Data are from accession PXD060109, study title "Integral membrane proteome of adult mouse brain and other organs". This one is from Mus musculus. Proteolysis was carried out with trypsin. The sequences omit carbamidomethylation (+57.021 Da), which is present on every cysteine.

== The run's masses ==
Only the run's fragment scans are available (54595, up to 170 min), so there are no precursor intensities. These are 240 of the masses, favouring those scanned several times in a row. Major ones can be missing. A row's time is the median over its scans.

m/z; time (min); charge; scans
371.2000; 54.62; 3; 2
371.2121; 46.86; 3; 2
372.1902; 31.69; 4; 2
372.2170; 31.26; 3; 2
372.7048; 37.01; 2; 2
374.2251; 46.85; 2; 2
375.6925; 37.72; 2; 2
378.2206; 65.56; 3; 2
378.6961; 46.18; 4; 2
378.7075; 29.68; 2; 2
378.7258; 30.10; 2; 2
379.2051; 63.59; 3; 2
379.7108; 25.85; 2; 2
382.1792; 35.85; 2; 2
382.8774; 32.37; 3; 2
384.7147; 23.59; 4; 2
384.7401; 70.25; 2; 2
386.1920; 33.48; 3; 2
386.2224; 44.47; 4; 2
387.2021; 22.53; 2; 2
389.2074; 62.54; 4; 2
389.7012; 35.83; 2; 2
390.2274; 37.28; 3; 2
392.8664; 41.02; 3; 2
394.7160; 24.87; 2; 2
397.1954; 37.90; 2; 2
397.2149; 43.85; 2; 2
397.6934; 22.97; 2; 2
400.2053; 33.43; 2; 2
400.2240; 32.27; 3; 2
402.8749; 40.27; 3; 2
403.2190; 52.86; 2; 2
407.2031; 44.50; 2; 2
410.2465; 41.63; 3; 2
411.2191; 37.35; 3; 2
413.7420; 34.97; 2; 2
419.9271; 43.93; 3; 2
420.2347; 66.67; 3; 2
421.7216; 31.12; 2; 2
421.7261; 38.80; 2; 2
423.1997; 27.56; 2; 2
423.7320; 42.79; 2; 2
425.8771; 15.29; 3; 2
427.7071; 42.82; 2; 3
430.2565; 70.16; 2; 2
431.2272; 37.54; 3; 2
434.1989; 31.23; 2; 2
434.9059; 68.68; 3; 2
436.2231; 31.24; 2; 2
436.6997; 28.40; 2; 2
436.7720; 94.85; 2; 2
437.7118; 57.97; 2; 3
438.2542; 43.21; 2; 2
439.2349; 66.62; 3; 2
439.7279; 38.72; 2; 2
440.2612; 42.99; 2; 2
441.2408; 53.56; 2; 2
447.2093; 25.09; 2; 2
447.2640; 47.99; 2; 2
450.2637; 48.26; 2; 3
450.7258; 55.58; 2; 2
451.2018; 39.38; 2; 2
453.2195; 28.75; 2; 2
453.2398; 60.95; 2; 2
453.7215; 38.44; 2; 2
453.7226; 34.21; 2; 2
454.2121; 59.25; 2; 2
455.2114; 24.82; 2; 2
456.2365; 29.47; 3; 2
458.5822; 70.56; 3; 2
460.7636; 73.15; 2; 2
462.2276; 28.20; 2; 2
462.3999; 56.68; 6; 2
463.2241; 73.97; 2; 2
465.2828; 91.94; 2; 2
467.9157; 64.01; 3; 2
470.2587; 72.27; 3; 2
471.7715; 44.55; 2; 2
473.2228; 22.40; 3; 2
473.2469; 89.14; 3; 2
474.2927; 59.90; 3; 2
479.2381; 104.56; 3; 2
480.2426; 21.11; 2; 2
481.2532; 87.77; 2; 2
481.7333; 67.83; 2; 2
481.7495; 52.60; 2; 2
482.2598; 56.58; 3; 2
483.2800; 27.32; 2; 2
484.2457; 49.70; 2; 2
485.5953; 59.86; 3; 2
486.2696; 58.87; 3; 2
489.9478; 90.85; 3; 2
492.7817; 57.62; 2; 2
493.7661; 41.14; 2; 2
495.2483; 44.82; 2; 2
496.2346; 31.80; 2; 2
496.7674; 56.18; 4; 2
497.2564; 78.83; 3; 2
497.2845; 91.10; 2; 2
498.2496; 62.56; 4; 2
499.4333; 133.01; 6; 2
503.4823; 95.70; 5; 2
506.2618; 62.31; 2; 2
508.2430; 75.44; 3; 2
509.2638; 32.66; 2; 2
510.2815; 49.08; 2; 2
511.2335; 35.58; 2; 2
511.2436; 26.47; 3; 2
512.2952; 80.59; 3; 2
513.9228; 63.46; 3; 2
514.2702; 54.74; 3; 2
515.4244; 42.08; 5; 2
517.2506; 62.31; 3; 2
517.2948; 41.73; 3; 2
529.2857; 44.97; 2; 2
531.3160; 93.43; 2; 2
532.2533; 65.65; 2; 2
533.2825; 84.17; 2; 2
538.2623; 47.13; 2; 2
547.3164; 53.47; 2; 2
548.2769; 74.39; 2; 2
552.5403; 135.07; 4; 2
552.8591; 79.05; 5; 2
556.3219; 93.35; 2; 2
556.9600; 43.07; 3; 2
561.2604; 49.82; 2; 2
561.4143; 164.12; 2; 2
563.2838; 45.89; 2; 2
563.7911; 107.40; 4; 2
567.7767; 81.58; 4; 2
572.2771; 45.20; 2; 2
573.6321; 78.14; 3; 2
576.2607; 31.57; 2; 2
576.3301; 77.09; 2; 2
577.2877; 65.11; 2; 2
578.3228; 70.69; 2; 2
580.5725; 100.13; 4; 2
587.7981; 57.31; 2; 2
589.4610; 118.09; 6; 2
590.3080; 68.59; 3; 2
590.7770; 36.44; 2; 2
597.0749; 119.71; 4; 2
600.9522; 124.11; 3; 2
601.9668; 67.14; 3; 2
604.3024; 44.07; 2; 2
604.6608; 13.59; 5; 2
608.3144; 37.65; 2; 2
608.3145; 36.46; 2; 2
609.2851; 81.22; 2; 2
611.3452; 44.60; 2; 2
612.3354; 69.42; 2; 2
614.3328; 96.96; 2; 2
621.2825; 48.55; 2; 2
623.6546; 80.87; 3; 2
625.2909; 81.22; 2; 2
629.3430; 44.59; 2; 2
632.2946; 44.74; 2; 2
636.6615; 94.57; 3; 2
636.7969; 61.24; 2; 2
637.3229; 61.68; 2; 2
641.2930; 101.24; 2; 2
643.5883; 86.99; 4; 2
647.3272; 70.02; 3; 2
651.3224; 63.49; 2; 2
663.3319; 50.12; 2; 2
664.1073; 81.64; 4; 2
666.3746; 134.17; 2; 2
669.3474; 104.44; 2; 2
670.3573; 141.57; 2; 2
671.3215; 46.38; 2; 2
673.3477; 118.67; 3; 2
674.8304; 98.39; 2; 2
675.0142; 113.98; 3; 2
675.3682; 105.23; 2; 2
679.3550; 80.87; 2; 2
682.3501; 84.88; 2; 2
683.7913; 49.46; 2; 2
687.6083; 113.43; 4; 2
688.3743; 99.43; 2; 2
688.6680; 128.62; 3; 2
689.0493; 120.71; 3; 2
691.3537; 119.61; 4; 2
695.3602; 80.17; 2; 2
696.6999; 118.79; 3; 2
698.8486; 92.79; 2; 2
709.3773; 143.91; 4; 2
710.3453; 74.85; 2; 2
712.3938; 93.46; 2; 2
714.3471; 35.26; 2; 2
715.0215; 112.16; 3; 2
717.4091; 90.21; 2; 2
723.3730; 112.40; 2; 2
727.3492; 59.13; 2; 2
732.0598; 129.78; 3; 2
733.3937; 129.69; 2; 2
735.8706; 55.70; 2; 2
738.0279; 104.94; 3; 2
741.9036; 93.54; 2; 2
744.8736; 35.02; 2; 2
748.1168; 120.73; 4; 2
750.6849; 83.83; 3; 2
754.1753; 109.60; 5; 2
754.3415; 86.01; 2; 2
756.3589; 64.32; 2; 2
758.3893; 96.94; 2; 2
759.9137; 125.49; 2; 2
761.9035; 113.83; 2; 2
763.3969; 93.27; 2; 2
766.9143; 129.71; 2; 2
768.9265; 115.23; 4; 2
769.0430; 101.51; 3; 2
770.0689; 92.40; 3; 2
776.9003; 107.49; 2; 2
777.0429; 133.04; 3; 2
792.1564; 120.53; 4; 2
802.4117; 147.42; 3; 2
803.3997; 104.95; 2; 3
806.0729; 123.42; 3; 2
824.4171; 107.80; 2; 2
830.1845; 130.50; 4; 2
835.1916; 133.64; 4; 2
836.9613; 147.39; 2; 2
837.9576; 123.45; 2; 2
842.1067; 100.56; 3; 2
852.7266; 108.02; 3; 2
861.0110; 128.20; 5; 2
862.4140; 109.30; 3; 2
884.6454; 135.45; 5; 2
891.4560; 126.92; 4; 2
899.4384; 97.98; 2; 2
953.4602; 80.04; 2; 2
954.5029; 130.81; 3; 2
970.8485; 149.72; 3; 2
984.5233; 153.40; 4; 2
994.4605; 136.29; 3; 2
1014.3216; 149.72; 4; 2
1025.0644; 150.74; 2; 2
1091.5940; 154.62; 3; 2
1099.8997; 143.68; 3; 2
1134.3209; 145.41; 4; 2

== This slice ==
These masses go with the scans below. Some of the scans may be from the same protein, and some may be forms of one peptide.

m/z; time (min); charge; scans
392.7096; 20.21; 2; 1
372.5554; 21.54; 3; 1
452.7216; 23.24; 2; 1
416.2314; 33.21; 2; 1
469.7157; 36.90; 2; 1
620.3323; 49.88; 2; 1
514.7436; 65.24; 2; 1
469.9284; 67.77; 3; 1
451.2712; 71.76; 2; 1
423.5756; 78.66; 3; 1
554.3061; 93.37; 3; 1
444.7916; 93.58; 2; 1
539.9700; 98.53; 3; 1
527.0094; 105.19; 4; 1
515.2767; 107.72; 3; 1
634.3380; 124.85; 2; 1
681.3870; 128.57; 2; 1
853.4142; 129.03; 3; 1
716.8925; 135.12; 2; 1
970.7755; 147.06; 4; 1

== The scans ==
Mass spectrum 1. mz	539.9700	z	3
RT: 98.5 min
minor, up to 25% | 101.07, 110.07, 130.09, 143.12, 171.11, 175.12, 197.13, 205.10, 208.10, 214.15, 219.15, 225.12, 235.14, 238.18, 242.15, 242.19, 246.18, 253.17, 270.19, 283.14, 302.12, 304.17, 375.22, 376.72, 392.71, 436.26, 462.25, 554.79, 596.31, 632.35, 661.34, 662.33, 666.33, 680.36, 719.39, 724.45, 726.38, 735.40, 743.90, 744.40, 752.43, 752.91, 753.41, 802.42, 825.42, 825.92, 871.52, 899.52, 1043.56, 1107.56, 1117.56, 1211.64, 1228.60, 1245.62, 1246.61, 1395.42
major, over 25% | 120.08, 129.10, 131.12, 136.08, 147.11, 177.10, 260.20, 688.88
Proposed sequence: LQIRPGSFSGLSDLK
Posterior probability: 99%
Competing matches: n/a
Source protein: Toll-like receptor 7 (Tlr7, P58681)
Peak assignments: immonium Q = 101.07; immonium F = 120.08; y1-H2O = 129.10; y1-NH3 = 130.09; int(GL-CO) = 143.12; y1 = 147.11; int(GL) = 171.11; a2 = 214.15; b2-NH3 = 225.12; b2 = 242.15; y2-H2O = 242.19; y2 = 260.20; int(IR) = 270.19; y3 = 375.22; b7^2+ = 376.72; y4 = 462.25; y13-NH3^2+ = 680.36; y13^2+ = 688.88; y7 = 719.39; a7 = 724.45; y14-H2O^2+ = 743.90; y14-NH3^2+ = 744.40; b7 = 752.43; y14^2+ = 752.91; y14^2+ iso1 = 753.41; b10 = 1043.56; y11 = 1107.56

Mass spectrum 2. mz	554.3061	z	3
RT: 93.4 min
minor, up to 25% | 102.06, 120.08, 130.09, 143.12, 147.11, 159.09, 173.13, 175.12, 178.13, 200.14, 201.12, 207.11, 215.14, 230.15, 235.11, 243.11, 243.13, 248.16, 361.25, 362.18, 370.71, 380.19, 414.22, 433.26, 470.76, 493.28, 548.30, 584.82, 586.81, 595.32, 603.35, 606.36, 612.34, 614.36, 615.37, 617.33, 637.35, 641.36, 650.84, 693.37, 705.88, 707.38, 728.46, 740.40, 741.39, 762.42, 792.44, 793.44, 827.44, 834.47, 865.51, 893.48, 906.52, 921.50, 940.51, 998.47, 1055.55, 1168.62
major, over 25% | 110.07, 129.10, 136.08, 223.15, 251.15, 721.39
Proposed sequence: HLEILDLSHNQLTK
Posterior probability: 99%
Competing matches: n/a
Source protein: Toll-like receptor 7 (Tlr7, P58681)
Peak assignments: immonium E = 102.06; immonium H = 110.07; y1-H2O = 129.10; y1-NH3 = 130.09; y1 = 147.11; int(LS-CO) = 173.13; int(LS) = 201.12; int(LT) = 215.14; a2 = 223.15; y2-H2O = 230.15; int(NQ) = 243.11; int(LE) = 243.13; y2 = 248.16; b2 = 251.15; y3 = 361.25; b3-H2O = 362.18; y6^2+ = 370.71; b3 = 380.19; y7^2+ = 414.22; y8^2+ = 470.76; b4 = 493.28; parent-H2O^3+ = 548.30; y10^2+ = 584.82; b10^2+ = 586.81; y5 = 603.35; b5 = 606.36; y11^2+ = 641.36; b11^2+ = 650.84; y12^2+ = 705.88; b12^2+ = 707.38; b6 = 721.39; y6 = 740.40; y13^2+ = 762.42; y7 = 827.44; b7 = 834.47; b8 = 921.50; y9 = 1055.55; y10 = 1168.62

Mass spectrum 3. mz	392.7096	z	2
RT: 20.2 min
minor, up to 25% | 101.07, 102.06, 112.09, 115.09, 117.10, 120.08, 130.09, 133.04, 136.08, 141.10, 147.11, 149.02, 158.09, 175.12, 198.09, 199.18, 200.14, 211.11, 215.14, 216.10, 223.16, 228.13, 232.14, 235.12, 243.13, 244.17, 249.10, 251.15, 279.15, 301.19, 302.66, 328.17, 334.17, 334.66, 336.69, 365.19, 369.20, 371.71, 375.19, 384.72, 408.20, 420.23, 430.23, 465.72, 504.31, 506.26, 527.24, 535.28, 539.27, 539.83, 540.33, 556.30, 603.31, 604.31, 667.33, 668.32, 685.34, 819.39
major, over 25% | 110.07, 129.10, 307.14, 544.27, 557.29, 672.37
Proposed sequence: GIGHLCK
Posterior probability: 90%
Competing matches: n/a
Source protein: L-serine dehydratase/L-threonine deaminase (Sds, Q8VBT2)
Peak assignments: immonium H = 110.07; y1-H2O = 129.10; y1-NH3 = 130.09; immonium C(cam) = 133.04; y1 = 147.11; a3 = 200.14; b3 = 228.13; y4^2+ = 279.15; y2 = 307.14; b4 = 365.19; y3 = 420.23; y4 = 557.29

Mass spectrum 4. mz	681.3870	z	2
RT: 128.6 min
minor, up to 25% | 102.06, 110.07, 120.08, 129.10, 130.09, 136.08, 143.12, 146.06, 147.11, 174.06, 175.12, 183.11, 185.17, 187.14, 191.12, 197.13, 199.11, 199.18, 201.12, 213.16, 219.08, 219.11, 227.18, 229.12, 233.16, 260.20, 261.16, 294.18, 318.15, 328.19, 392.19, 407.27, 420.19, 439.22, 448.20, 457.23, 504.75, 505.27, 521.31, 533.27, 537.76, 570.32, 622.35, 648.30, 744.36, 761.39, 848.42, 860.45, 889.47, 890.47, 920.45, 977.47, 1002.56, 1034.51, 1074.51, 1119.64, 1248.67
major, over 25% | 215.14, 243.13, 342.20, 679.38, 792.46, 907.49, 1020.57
Proposed sequence: LEVLDLGTNFIK
Posterior probability: 99%
Competing matches: n/a
Source protein: Toll-like receptor 7 (Tlr7, P58681)
Peak assignments: immonium E = 102.06; immonium F = 120.08; y1-H2O = 129.10; y1-NH3 = 130.09; y1 = 147.11; int(VL-CO) = 185.17; int(EV-CO) = 201.12; int(VL) = 213.16; a2 = 215.14; int(EV) = 229.12; int(FI-CO) = 233.16; b2 = 243.13; y2 = 260.20; int(FI) = 261.16; int(VLD) = 328.19; b3 = 342.20; y3 = 407.27; int(GTNF) = 420.19; int(EVLD) = 457.23; y4 = 521.31; y5 = 622.35; y6 = 679.38; y7 = 792.46; y8-H2O = 889.47; y8-NH3 = 890.47; y8 = 907.49; y9-H2O = 1002.56; y9 = 1020.57; y10 = 1119.64; y11 = 1248.67

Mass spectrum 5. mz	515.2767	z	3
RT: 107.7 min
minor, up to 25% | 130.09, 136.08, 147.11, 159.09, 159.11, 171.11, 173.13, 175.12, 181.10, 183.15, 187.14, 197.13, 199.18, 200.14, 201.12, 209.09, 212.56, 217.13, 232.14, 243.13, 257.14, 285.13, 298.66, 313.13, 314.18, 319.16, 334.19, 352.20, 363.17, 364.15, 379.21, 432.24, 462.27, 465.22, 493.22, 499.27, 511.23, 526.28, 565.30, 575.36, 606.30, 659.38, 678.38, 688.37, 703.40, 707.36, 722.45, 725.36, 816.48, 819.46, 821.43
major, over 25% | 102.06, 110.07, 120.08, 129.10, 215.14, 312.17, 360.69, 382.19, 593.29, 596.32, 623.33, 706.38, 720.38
Proposed sequence: KTYAEILEPFHPV
Posterior probability: 99%
Competing matches: n/a
Source protein: NADH dehydrogenase [ubiquinone] 1 subunit C2 (Ndufc2, Q9CQ54)
Peak assignments: immonium E = 102.06; immonium H = 110.07; immonium F = 120.08; immonium Y = 136.08; y2-H2O = 197.13; y2 = 215.14; y5^2+ = 298.66; y3-H2O = 334.19; y3 = 352.20; int(YAE) = 364.15; int(PFH) = 382.19; y4 = 499.27; int(EPFH) = 511.23; a5 = 565.30; b5 = 593.29; y5 = 596.32; a6 = 678.38; b6-H2O = 688.37; b6 = 706.38; y6-H2O = 707.36; y6 = 725.36; b7 = 819.46

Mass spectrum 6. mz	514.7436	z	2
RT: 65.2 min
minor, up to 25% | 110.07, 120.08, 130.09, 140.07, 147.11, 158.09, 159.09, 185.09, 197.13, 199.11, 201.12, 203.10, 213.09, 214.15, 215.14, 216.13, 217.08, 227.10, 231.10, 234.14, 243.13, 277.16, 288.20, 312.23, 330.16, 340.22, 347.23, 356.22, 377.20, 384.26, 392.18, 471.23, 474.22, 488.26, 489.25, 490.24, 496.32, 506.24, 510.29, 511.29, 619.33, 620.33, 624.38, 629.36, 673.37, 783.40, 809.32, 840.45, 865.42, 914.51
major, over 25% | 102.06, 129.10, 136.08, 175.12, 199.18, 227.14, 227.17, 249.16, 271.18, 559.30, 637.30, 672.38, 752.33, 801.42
Proposed sequence: YLDFSNNR
Posterior probability: 99%
Competing matches: n/a
Source protein: Toll-like receptor 7 (Tlr7, P58681)
Peak assignments: immonium F = 120.08; immonium Y = 136.08; y1-NH3 = 158.09; y1 = 175.12; a2 = 249.16; b2 = 277.16; b3 = 392.18; y4 = 490.24; y5 = 637.30; y6 = 752.33; y7 = 865.42

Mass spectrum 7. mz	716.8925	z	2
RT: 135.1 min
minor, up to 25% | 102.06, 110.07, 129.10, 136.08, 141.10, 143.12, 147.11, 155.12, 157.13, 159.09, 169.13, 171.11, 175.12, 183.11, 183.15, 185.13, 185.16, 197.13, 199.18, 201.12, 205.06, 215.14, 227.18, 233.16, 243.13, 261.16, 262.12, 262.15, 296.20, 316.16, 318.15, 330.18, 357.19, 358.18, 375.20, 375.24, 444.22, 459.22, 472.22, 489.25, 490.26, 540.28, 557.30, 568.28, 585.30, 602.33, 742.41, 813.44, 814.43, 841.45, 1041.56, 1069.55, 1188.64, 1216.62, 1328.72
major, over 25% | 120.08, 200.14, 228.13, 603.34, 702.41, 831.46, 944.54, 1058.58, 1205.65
Proposed sequence: NLFNLEVLDISR
Posterior probability: 99%
Competing matches: n/a
Source protein: Toll-like receptor 7 (Tlr7, P58681)
Peak assignments: immonium E = 102.06; immonium F = 120.08; y1 = 175.12; int(IS-H2O) = 183.11; a2 = 200.14; int(IS) = 201.12; int(LE-CO) = 215.14; b2 = 228.13; int(LF-CO) = 233.16; int(LE) = 243.13; int(LF) = 261.16; int(FN) = 262.12; y2 = 262.15; b3-NH3 = 358.18; b3 = 375.20; y3 = 375.24; b4-NH3 = 472.22; b4 = 489.25; y4 = 490.26; b5-NH3 = 585.30; b5 = 602.33; y5 = 603.34; y6 = 702.41; y7-H2O = 813.44; y7-NH3 = 814.43; y7 = 831.46; y8 = 944.54; y9-NH3 = 1041.56; y9 = 1058.58; y10 = 1205.65

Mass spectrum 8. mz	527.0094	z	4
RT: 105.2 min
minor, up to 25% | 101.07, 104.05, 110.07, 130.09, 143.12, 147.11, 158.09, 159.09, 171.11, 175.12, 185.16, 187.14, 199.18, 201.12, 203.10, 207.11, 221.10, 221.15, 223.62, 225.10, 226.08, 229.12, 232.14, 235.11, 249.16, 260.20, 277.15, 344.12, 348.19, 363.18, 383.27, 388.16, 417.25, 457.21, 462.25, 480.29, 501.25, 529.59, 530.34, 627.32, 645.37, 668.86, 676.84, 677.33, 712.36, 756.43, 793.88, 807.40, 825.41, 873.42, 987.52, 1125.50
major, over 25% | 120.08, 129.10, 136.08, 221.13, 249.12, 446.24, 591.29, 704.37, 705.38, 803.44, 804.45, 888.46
Proposed sequence: QNYLYAVKDHDMFGYIK
Posterior probability: 99%
Competing matches: n/a
Source protein: NADH dehydrogenase [ubiquinone] 1 subunit C2 (Ndufc2, Q9CQ54)
Peak assignments: a1 = 101.07; immonium M = 104.05; immonium H = 110.07; immonium F = 120.08; y1-H2O = 129.10; y1-NH3 = 130.09; immonium Y = 136.08; y1 = 147.11; b2-H2O = 225.10; b2-NH3 = 226.08; y2 = 260.20; int(LYA) = 348.19; b3-H2O = 388.16; y4 = 480.29; b4-H2O = 501.25; y13^3+ = 529.59; y11^2+ = 676.84; y12^2+ = 712.36; y13^2+ = 793.88; y7 = 873.42; y9 = 1125.50

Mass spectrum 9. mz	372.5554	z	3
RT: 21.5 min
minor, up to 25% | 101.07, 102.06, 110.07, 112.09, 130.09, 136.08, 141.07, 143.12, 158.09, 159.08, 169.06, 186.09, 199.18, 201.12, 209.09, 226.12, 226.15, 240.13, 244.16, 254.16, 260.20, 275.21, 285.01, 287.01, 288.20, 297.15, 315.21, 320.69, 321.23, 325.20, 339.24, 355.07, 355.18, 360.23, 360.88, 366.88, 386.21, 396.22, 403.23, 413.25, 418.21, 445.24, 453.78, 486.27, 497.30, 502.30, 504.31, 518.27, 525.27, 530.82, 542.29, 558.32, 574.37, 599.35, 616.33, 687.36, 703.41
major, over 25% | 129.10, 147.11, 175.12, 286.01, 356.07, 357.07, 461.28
Proposed sequence: KGQVELTGKR
Posterior probability: 99%
Competing matches: n/a
Source protein: Alkyldihydroxyacetonephosphate synthase, peroxisomal (Agps, Q8C0I1)
Peak assignments: immonium Q = 101.07; immonium E = 102.06; immonium R-NH3 = 112.09; y1-NH3 = 158.09; y1 = 175.12; b3-NH3 = 297.15; y3 = 360.23; parent-NH3^3+ = 366.88; b4-NH3 = 396.22; b4 = 413.25; y4 = 461.28; b5-NH3 = 525.27; b5 = 542.29; y5 = 574.37; y6 = 703.41

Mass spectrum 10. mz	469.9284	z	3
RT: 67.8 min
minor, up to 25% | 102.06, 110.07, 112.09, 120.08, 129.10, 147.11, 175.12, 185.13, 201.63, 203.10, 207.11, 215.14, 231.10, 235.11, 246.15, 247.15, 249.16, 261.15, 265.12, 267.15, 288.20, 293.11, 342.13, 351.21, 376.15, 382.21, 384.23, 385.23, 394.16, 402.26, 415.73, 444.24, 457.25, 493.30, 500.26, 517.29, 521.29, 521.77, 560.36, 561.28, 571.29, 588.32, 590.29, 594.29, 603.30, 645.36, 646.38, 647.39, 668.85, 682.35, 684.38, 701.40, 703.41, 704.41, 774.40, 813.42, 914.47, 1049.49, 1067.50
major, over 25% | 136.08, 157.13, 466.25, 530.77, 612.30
Proposed sequence: RLNHLEEIDLR
Posterior probability: 90%
Competing matches: n/a
Source protein: Toll-like receptor 7 (Tlr7, P58681)
Peak assignments: immonium E = 102.06; immonium H = 110.07; immonium R-NH3 = 112.09; y1 = 175.12; b4^2+ = 261.15; y2 = 288.20; b6^2+ = 382.21; b3 = 384.23; a4 = 493.30; b4 = 521.29; y9-NH3^2+ = 561.28; y5 = 645.36; y6 = 774.40
Probable second peptide in the scan: ALYETELADARR/3 at m/z 469.91, with b2 = 185.13; y3 = 402.26; y4 = 517.29; y5 = 588.32; y6 = 701.40

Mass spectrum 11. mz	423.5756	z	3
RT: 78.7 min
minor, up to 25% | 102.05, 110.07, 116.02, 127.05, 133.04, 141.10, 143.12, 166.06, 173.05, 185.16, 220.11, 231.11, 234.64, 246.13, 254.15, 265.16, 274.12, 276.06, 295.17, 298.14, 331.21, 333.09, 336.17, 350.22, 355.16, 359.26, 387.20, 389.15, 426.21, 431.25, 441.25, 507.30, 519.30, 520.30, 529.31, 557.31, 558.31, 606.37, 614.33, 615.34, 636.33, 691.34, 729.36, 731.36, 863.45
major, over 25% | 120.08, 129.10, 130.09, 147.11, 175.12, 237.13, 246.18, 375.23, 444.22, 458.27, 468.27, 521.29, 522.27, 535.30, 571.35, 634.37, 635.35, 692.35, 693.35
Proposed sequence: VHIGQVIM(+15.99)SIR
Posterior probability: 99%
Competing matches: n/a
Source protein: Large ribosomal subunit protein uL16 (Rpl10, Q6ZWV3) (or a close relative)
Peak assignments: immonium H = 110.07; y1 = 175.12; b2 = 237.13; b3 = 350.22; y3 = 375.23; y4-CH4SO = 458.27; a5 = 507.30; y4 = 522.27; b5 = 535.30; y5-CH4SO = 571.35; a6 = 606.37; b6 = 634.37; y5 = 635.35

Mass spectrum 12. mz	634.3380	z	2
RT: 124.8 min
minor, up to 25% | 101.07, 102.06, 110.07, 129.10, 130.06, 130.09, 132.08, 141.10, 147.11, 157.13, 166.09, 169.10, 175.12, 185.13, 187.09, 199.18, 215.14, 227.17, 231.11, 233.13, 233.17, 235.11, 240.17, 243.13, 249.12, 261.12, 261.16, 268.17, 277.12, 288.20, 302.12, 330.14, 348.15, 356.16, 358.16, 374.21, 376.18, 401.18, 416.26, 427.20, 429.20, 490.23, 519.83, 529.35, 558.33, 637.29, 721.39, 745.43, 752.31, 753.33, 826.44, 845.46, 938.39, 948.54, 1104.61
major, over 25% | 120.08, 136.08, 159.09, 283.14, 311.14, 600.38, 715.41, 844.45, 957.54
Proposed sequence: YFLEDALQLR
Posterior probability: 99%
Competing matches: n/a
Source protein: Toll-like receptor 7 (Tlr7, P58681)
Peak assignments: immonium Q = 101.07; immonium E = 102.06; immonium F = 120.08; immonium Y = 136.08; int(AL-CO) = 157.13; y1 = 175.12; int(AL) = 185.13; int(LE-CO) = 215.14; int(LE) = 243.13; a2 = 283.14; y2 = 288.20; b2 = 311.14; int(LED) = 358.16; y3 = 416.26; int(LEDA) = 429.20; y4 = 529.35; y5 = 600.38; y6 = 715.41; y7-H2O = 826.44; y7 = 844.45; y8 = 957.54; y9 = 1104.61

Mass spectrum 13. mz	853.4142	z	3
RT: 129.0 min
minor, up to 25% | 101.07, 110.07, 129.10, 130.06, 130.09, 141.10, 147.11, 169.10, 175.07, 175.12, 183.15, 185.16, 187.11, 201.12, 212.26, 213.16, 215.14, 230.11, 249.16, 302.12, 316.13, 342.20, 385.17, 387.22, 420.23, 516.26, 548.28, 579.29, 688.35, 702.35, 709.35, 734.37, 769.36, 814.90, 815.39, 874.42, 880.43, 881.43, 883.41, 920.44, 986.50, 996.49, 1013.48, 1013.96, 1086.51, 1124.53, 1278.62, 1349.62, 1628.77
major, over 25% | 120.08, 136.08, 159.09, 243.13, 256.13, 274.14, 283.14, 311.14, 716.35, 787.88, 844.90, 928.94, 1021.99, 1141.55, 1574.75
Proposed sequence: SSVLEWPANPQAHPYFWQCLK
Posterior probability: 99%
Competing matches: n/a
Source protein: Toll-like receptor 7 (Tlr7, P58681)
Peak assignments: immonium Q = 101.07; immonium H = 110.07; immonium F = 120.08; y1-H2O = 129.10; y1-NH3 = 130.09; immonium Y = 136.08; int(PA-CO) = 141.10; y1 = 147.11; immonium W = 159.09; int(PA) = 169.10; b2 = 175.07; int(VL-CO) = 185.16; int(SV) = 187.11; int(VL) = 213.16; int(LE-CO) = 215.14; int(LE) = 243.13; b3-H2O = 256.13; b3 = 274.14; int(PAN) = 283.14; int(YF) = 311.14; int(EW) = 316.13; int(VLE) = 342.20; b4 = 387.22; y3 = 420.23; b5 = 516.26; y4 = 548.28; int(PANPQA) = 579.29; b6 = 702.35; b13^2+ = 709.35; y5 = 734.37; y12^2+ = 787.88; y13^2+ = 844.90; y14^2+ = 880.43; y6 = 881.43; y15-NH3^2+ = 920.44; y15^2+ = 928.94; y16-NH3^2+ = 1013.48; y16^2+ = 1021.99; y17^2+ = 1086.51; y8-NH3 = 1124.53; y8 = 1141.55; y9 = 1278.62; y12 = 1574.75

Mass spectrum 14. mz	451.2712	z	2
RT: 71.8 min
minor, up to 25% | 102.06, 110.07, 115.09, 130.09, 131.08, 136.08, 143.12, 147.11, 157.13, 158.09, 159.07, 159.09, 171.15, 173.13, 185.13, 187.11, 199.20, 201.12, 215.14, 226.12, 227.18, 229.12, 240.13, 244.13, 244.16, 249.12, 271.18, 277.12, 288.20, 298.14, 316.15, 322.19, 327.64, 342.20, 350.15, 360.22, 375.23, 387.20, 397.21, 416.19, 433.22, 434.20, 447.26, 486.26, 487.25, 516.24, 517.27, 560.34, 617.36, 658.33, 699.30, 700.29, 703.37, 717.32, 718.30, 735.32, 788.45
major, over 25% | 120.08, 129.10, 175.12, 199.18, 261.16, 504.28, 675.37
Proposed sequence: LIDLSVNK
Posterior probability: 99%
Competing matches: n/a
Source protein: Toll-like receptor 7 (Tlr7, P58681)
Peak assignments: y1-H2O = 129.10; y1-NH3 = 130.09; y1 = 147.11; a2 = 199.18; b2 = 227.18; y2-NH3 = 244.13; y2 = 261.16; int(DLS-H2O) = 298.14; int(DLS) = 316.15; b3 = 342.20; y3 = 360.22; y4 = 447.26; y5 = 560.34; y6 = 675.37; y7 = 788.45

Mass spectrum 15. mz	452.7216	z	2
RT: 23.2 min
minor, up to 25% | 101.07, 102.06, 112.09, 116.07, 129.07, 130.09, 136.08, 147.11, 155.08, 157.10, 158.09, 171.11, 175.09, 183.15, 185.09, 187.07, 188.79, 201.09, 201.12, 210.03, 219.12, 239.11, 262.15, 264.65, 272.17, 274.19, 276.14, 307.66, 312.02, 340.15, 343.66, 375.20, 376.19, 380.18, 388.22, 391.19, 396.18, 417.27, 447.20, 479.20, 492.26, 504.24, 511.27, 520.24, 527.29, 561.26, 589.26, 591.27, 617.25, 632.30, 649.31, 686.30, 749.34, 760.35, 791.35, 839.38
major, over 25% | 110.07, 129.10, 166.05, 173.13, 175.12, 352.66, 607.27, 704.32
Proposed sequence: ISPSEESR
Posterior probability: 99%
Competing matches: n/a
Source protein: Toll-like receptor 7 (Tlr7, P58681)
Peak assignments: immonium E = 102.06; immonium R-NH3 = 112.09; int(SP-CO) = 157.10; y1-NH3 = 158.09; a2 = 173.13; y1 = 175.12; int(SP) = 185.09; b2 = 201.12; y2 = 262.15; y6-H2O^2+ = 343.66; y6^2+ = 352.66; y3 = 391.19; y7^2+ = 396.18; y4 = 520.24; y5-H2O = 589.26; y5 = 607.27; y6 = 704.32; y7 = 791.35

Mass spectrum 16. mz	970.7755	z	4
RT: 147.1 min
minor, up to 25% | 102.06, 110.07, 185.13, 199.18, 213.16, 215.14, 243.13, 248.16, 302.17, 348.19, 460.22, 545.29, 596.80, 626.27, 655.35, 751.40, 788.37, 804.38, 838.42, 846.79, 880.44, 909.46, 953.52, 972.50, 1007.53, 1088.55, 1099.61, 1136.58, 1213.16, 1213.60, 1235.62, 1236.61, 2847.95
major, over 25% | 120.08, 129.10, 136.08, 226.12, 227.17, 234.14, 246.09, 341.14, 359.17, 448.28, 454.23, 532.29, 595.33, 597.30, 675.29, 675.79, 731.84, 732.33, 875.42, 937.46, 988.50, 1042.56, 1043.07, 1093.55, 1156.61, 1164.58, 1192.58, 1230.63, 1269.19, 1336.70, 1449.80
Proposed sequence: ALYLDGNQLLEIPQDLPSSLHLLSLEANNIFSITK
Posterior probability: 90%
Competing matches: n/a
Source protein: Toll-like receptor 7 (Tlr7, P58681)
Peak assignments: immonium E = 102.06; immonium H = 110.07; immonium F = 120.08; y1-H2O = 129.10; immonium Y = 136.08; b2 = 185.13; y2 = 248.16; int(SIT) = 302.17; int(PQD) = 341.14; b3 = 348.19; y4 = 448.28; int(IPQD) = 454.23; y5 = 595.33; b8 = 875.42; b9 = 988.50; y9 = 1007.53; y19^2+ = 1042.56; y19^2+ iso1 = 1043.07; y10 = 1136.58; y21^2+ = 1156.61; b11-NH3 = 1213.60; b11 = 1230.63; y23^2+ = 1269.19; y12 = 1336.70; y13 = 1449.80

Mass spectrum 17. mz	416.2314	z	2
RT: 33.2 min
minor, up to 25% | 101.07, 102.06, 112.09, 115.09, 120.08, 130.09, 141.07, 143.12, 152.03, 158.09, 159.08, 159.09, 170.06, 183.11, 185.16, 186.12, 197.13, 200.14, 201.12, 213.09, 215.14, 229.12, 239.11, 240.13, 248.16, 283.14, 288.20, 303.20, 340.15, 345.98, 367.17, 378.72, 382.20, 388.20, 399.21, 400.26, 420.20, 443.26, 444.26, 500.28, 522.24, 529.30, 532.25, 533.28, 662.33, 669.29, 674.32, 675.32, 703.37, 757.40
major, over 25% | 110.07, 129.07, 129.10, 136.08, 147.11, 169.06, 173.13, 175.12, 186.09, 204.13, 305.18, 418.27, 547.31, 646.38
Proposed sequence: GQVELTGK
Posterior probability: 99%
Competing matches: n/a
Source protein: Alkyldihydroxyacetonephosphate synthase, peroxisomal (Agps, Q8C0I1)
Peak assignments: immonium Q = 101.07; immonium E = 102.06; y1-H2O = 129.10; y1-NH3 = 130.09; y1 = 147.11; a2 = 158.09; b2-NH3 = 169.06; b2 = 186.09; y2-H2O = 186.12; y4-NH3^2+ = 201.12; y2 = 204.13; y3 = 305.18; y7-H2O^2+ = 378.72; y4-H2O = 400.26; y4 = 418.27; y5-H2O = 529.30; y5 = 547.31; y6 = 646.38; y7-NH3 = 757.40

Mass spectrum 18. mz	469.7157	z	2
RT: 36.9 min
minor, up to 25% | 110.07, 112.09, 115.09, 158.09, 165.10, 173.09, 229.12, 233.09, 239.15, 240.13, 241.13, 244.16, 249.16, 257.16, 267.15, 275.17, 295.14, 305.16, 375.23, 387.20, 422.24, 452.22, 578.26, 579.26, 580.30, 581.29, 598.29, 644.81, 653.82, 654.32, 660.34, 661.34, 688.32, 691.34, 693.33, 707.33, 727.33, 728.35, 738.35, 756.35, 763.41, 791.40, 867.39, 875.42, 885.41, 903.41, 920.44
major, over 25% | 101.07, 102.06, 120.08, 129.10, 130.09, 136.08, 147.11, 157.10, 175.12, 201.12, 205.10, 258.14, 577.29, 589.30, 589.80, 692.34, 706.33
Proposed sequence: TMESDSLR
Posterior probability: 95%
Competing matches: n/a
Source protein: Toll-like receptor 7 (Tlr7, P58681)
Peak assignments: immonium E = 102.06; immonium R-NH3 = 112.09; y1-NH3 = 158.09; y1 = 175.12; a2 = 205.10; b2 = 233.09; y3 = 375.23; y5 = 577.29; y6-H2O = 688.32; y6 = 706.33

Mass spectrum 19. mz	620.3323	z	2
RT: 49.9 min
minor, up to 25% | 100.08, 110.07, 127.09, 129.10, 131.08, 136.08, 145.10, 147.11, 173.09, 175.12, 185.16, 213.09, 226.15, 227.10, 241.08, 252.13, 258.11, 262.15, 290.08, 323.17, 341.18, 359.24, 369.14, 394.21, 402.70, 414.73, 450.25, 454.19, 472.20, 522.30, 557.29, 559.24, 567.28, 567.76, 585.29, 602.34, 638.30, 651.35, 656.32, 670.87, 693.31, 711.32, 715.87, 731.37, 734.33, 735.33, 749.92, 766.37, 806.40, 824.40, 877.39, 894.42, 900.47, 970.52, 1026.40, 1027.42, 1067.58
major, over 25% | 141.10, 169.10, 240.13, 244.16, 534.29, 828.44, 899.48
Proposed sequence: ATPAAPESGTIPK
Posterior probability: 99%
Competing matches: n/a
Source protein: Alkyldihydroxyacetonephosphate synthase, peroxisomal (Agps, Q8C0I1)
Peak assignments: y1-H2O = 129.10; a2 = 145.10; y1 = 147.11; b2 = 173.09; y2-H2O = 226.15; int(PAA) = 240.13; y2 = 244.16; b3-H2O = 252.13; b4-H2O = 323.17; b4 = 341.18; b5-H2O = 394.21; y8^2+ = 414.73; y9^2+ = 450.25; y11^2+ = 534.29; int(PESGTI) = 585.29; y8 = 828.44; y9 = 899.48; y10 = 970.52; y11 = 1067.58

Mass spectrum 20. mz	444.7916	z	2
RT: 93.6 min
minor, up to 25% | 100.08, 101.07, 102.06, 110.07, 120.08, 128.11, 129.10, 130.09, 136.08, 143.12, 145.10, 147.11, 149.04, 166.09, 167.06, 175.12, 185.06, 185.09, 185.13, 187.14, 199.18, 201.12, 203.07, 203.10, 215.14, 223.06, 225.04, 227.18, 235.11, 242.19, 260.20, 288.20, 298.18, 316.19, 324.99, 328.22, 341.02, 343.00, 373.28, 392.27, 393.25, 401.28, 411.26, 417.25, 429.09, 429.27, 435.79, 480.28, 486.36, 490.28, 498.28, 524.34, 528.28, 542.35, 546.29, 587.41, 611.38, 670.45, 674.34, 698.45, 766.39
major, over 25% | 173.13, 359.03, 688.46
Proposed sequence: SLTTLILK
Posterior probability: 99%
Competing matches: n/a
Source protein: Toll-like receptor 7 (Tlr7, P58681)
Peak assignments: y1-H2O = 129.10; y1-NH3 = 130.09; y1 = 147.11; a2 = 173.13; int(TT-H2O) = 185.09; int(LT-CO) = 187.14; int(LI-CO) = 199.18; b2 = 201.12; int(TT) = 203.10; int(LT) = 215.14; int(LI) = 227.18; y2-H2O = 242.19; y2 = 260.20; int(LTT-H2O) = 298.18; int(LTT) = 316.19; int(TLI) = 328.22; y3 = 373.28; y7-H2O^2+ = 392.27; y7^2+ = 401.28; int(LTTL) = 429.27; parent-H2O^2+ = 435.79; y4 = 486.36; y5 = 587.41; b6-H2O = 611.38; y6-H2O = 670.45; y6 = 688.46

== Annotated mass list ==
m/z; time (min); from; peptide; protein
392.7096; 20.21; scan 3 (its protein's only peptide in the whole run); GIGHLCK; Sds (rests on one peptide)
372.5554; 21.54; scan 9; KGQVELTGKR; Agps
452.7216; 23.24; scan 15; ISPSEESR; Tlr7
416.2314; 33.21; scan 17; GQVELTGK; Agps
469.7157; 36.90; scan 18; TMESDSLR; Tlr7
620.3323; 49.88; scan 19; ATPAAPESGTIPK; Agps
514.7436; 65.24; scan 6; YLDFSNNR; Tlr7
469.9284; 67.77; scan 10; RLNHLEEIDLR; Tlr7
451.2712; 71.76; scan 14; LIDLSVNK; Tlr7
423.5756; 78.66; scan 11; VHIGQVIM(+15.99)SIR; Rpl10 (or a close relative)
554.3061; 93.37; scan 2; HLEILDLSHNQLTK; Tlr7
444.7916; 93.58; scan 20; SLTTLILK; Tlr7
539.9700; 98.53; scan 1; LQIRPGSFSGLSDLK; Tlr7
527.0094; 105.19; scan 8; QNYLYAVKDHDMFGYIK; Ndufc2
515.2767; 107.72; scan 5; KTYAEILEPFHPV; Ndufc2
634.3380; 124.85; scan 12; YFLEDALQLR; Tlr7
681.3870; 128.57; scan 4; LEVLDLGTNFIK; Tlr7
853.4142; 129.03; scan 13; SSVLEWPANPQAHPYFWQCLK; Tlr7
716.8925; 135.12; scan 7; NLFNLEVLDISR; Tlr7
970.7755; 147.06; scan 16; ALYLDGNQLLEIPQDLPSSLHLLSLEANNIFSITK; Tlr7

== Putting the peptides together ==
- Scans 1, 2, 4, 6, 7, 10, 12, 13, 14, 15, 16, 18 and 20: 13 peptides of Toll-like receptor 7 (Tlr7, P58681). These scans cover residues 87-97, 116-165, 399-410, 425-440, 547-554, 616-623, 649-660, 701-714, 725-732, 742-751 and 1011-1031 of its 1050 residues.
- Scans 5 and 8: 2 peptides of NADH dehydrogenase [ubiquinone] 1 subunit C2 (Ndufc2, Q9CQ54). These scans cover residues 79-95 and 107-119 of its 120 residues.
- Scans 9, 17 and 19: 3 peptides of Alkyldihydroxyacetonephosphate synthase, peroxisomal (Agps, Q8C0I1). These scans cover residues 60-72 and 95-104 of its 645 residues.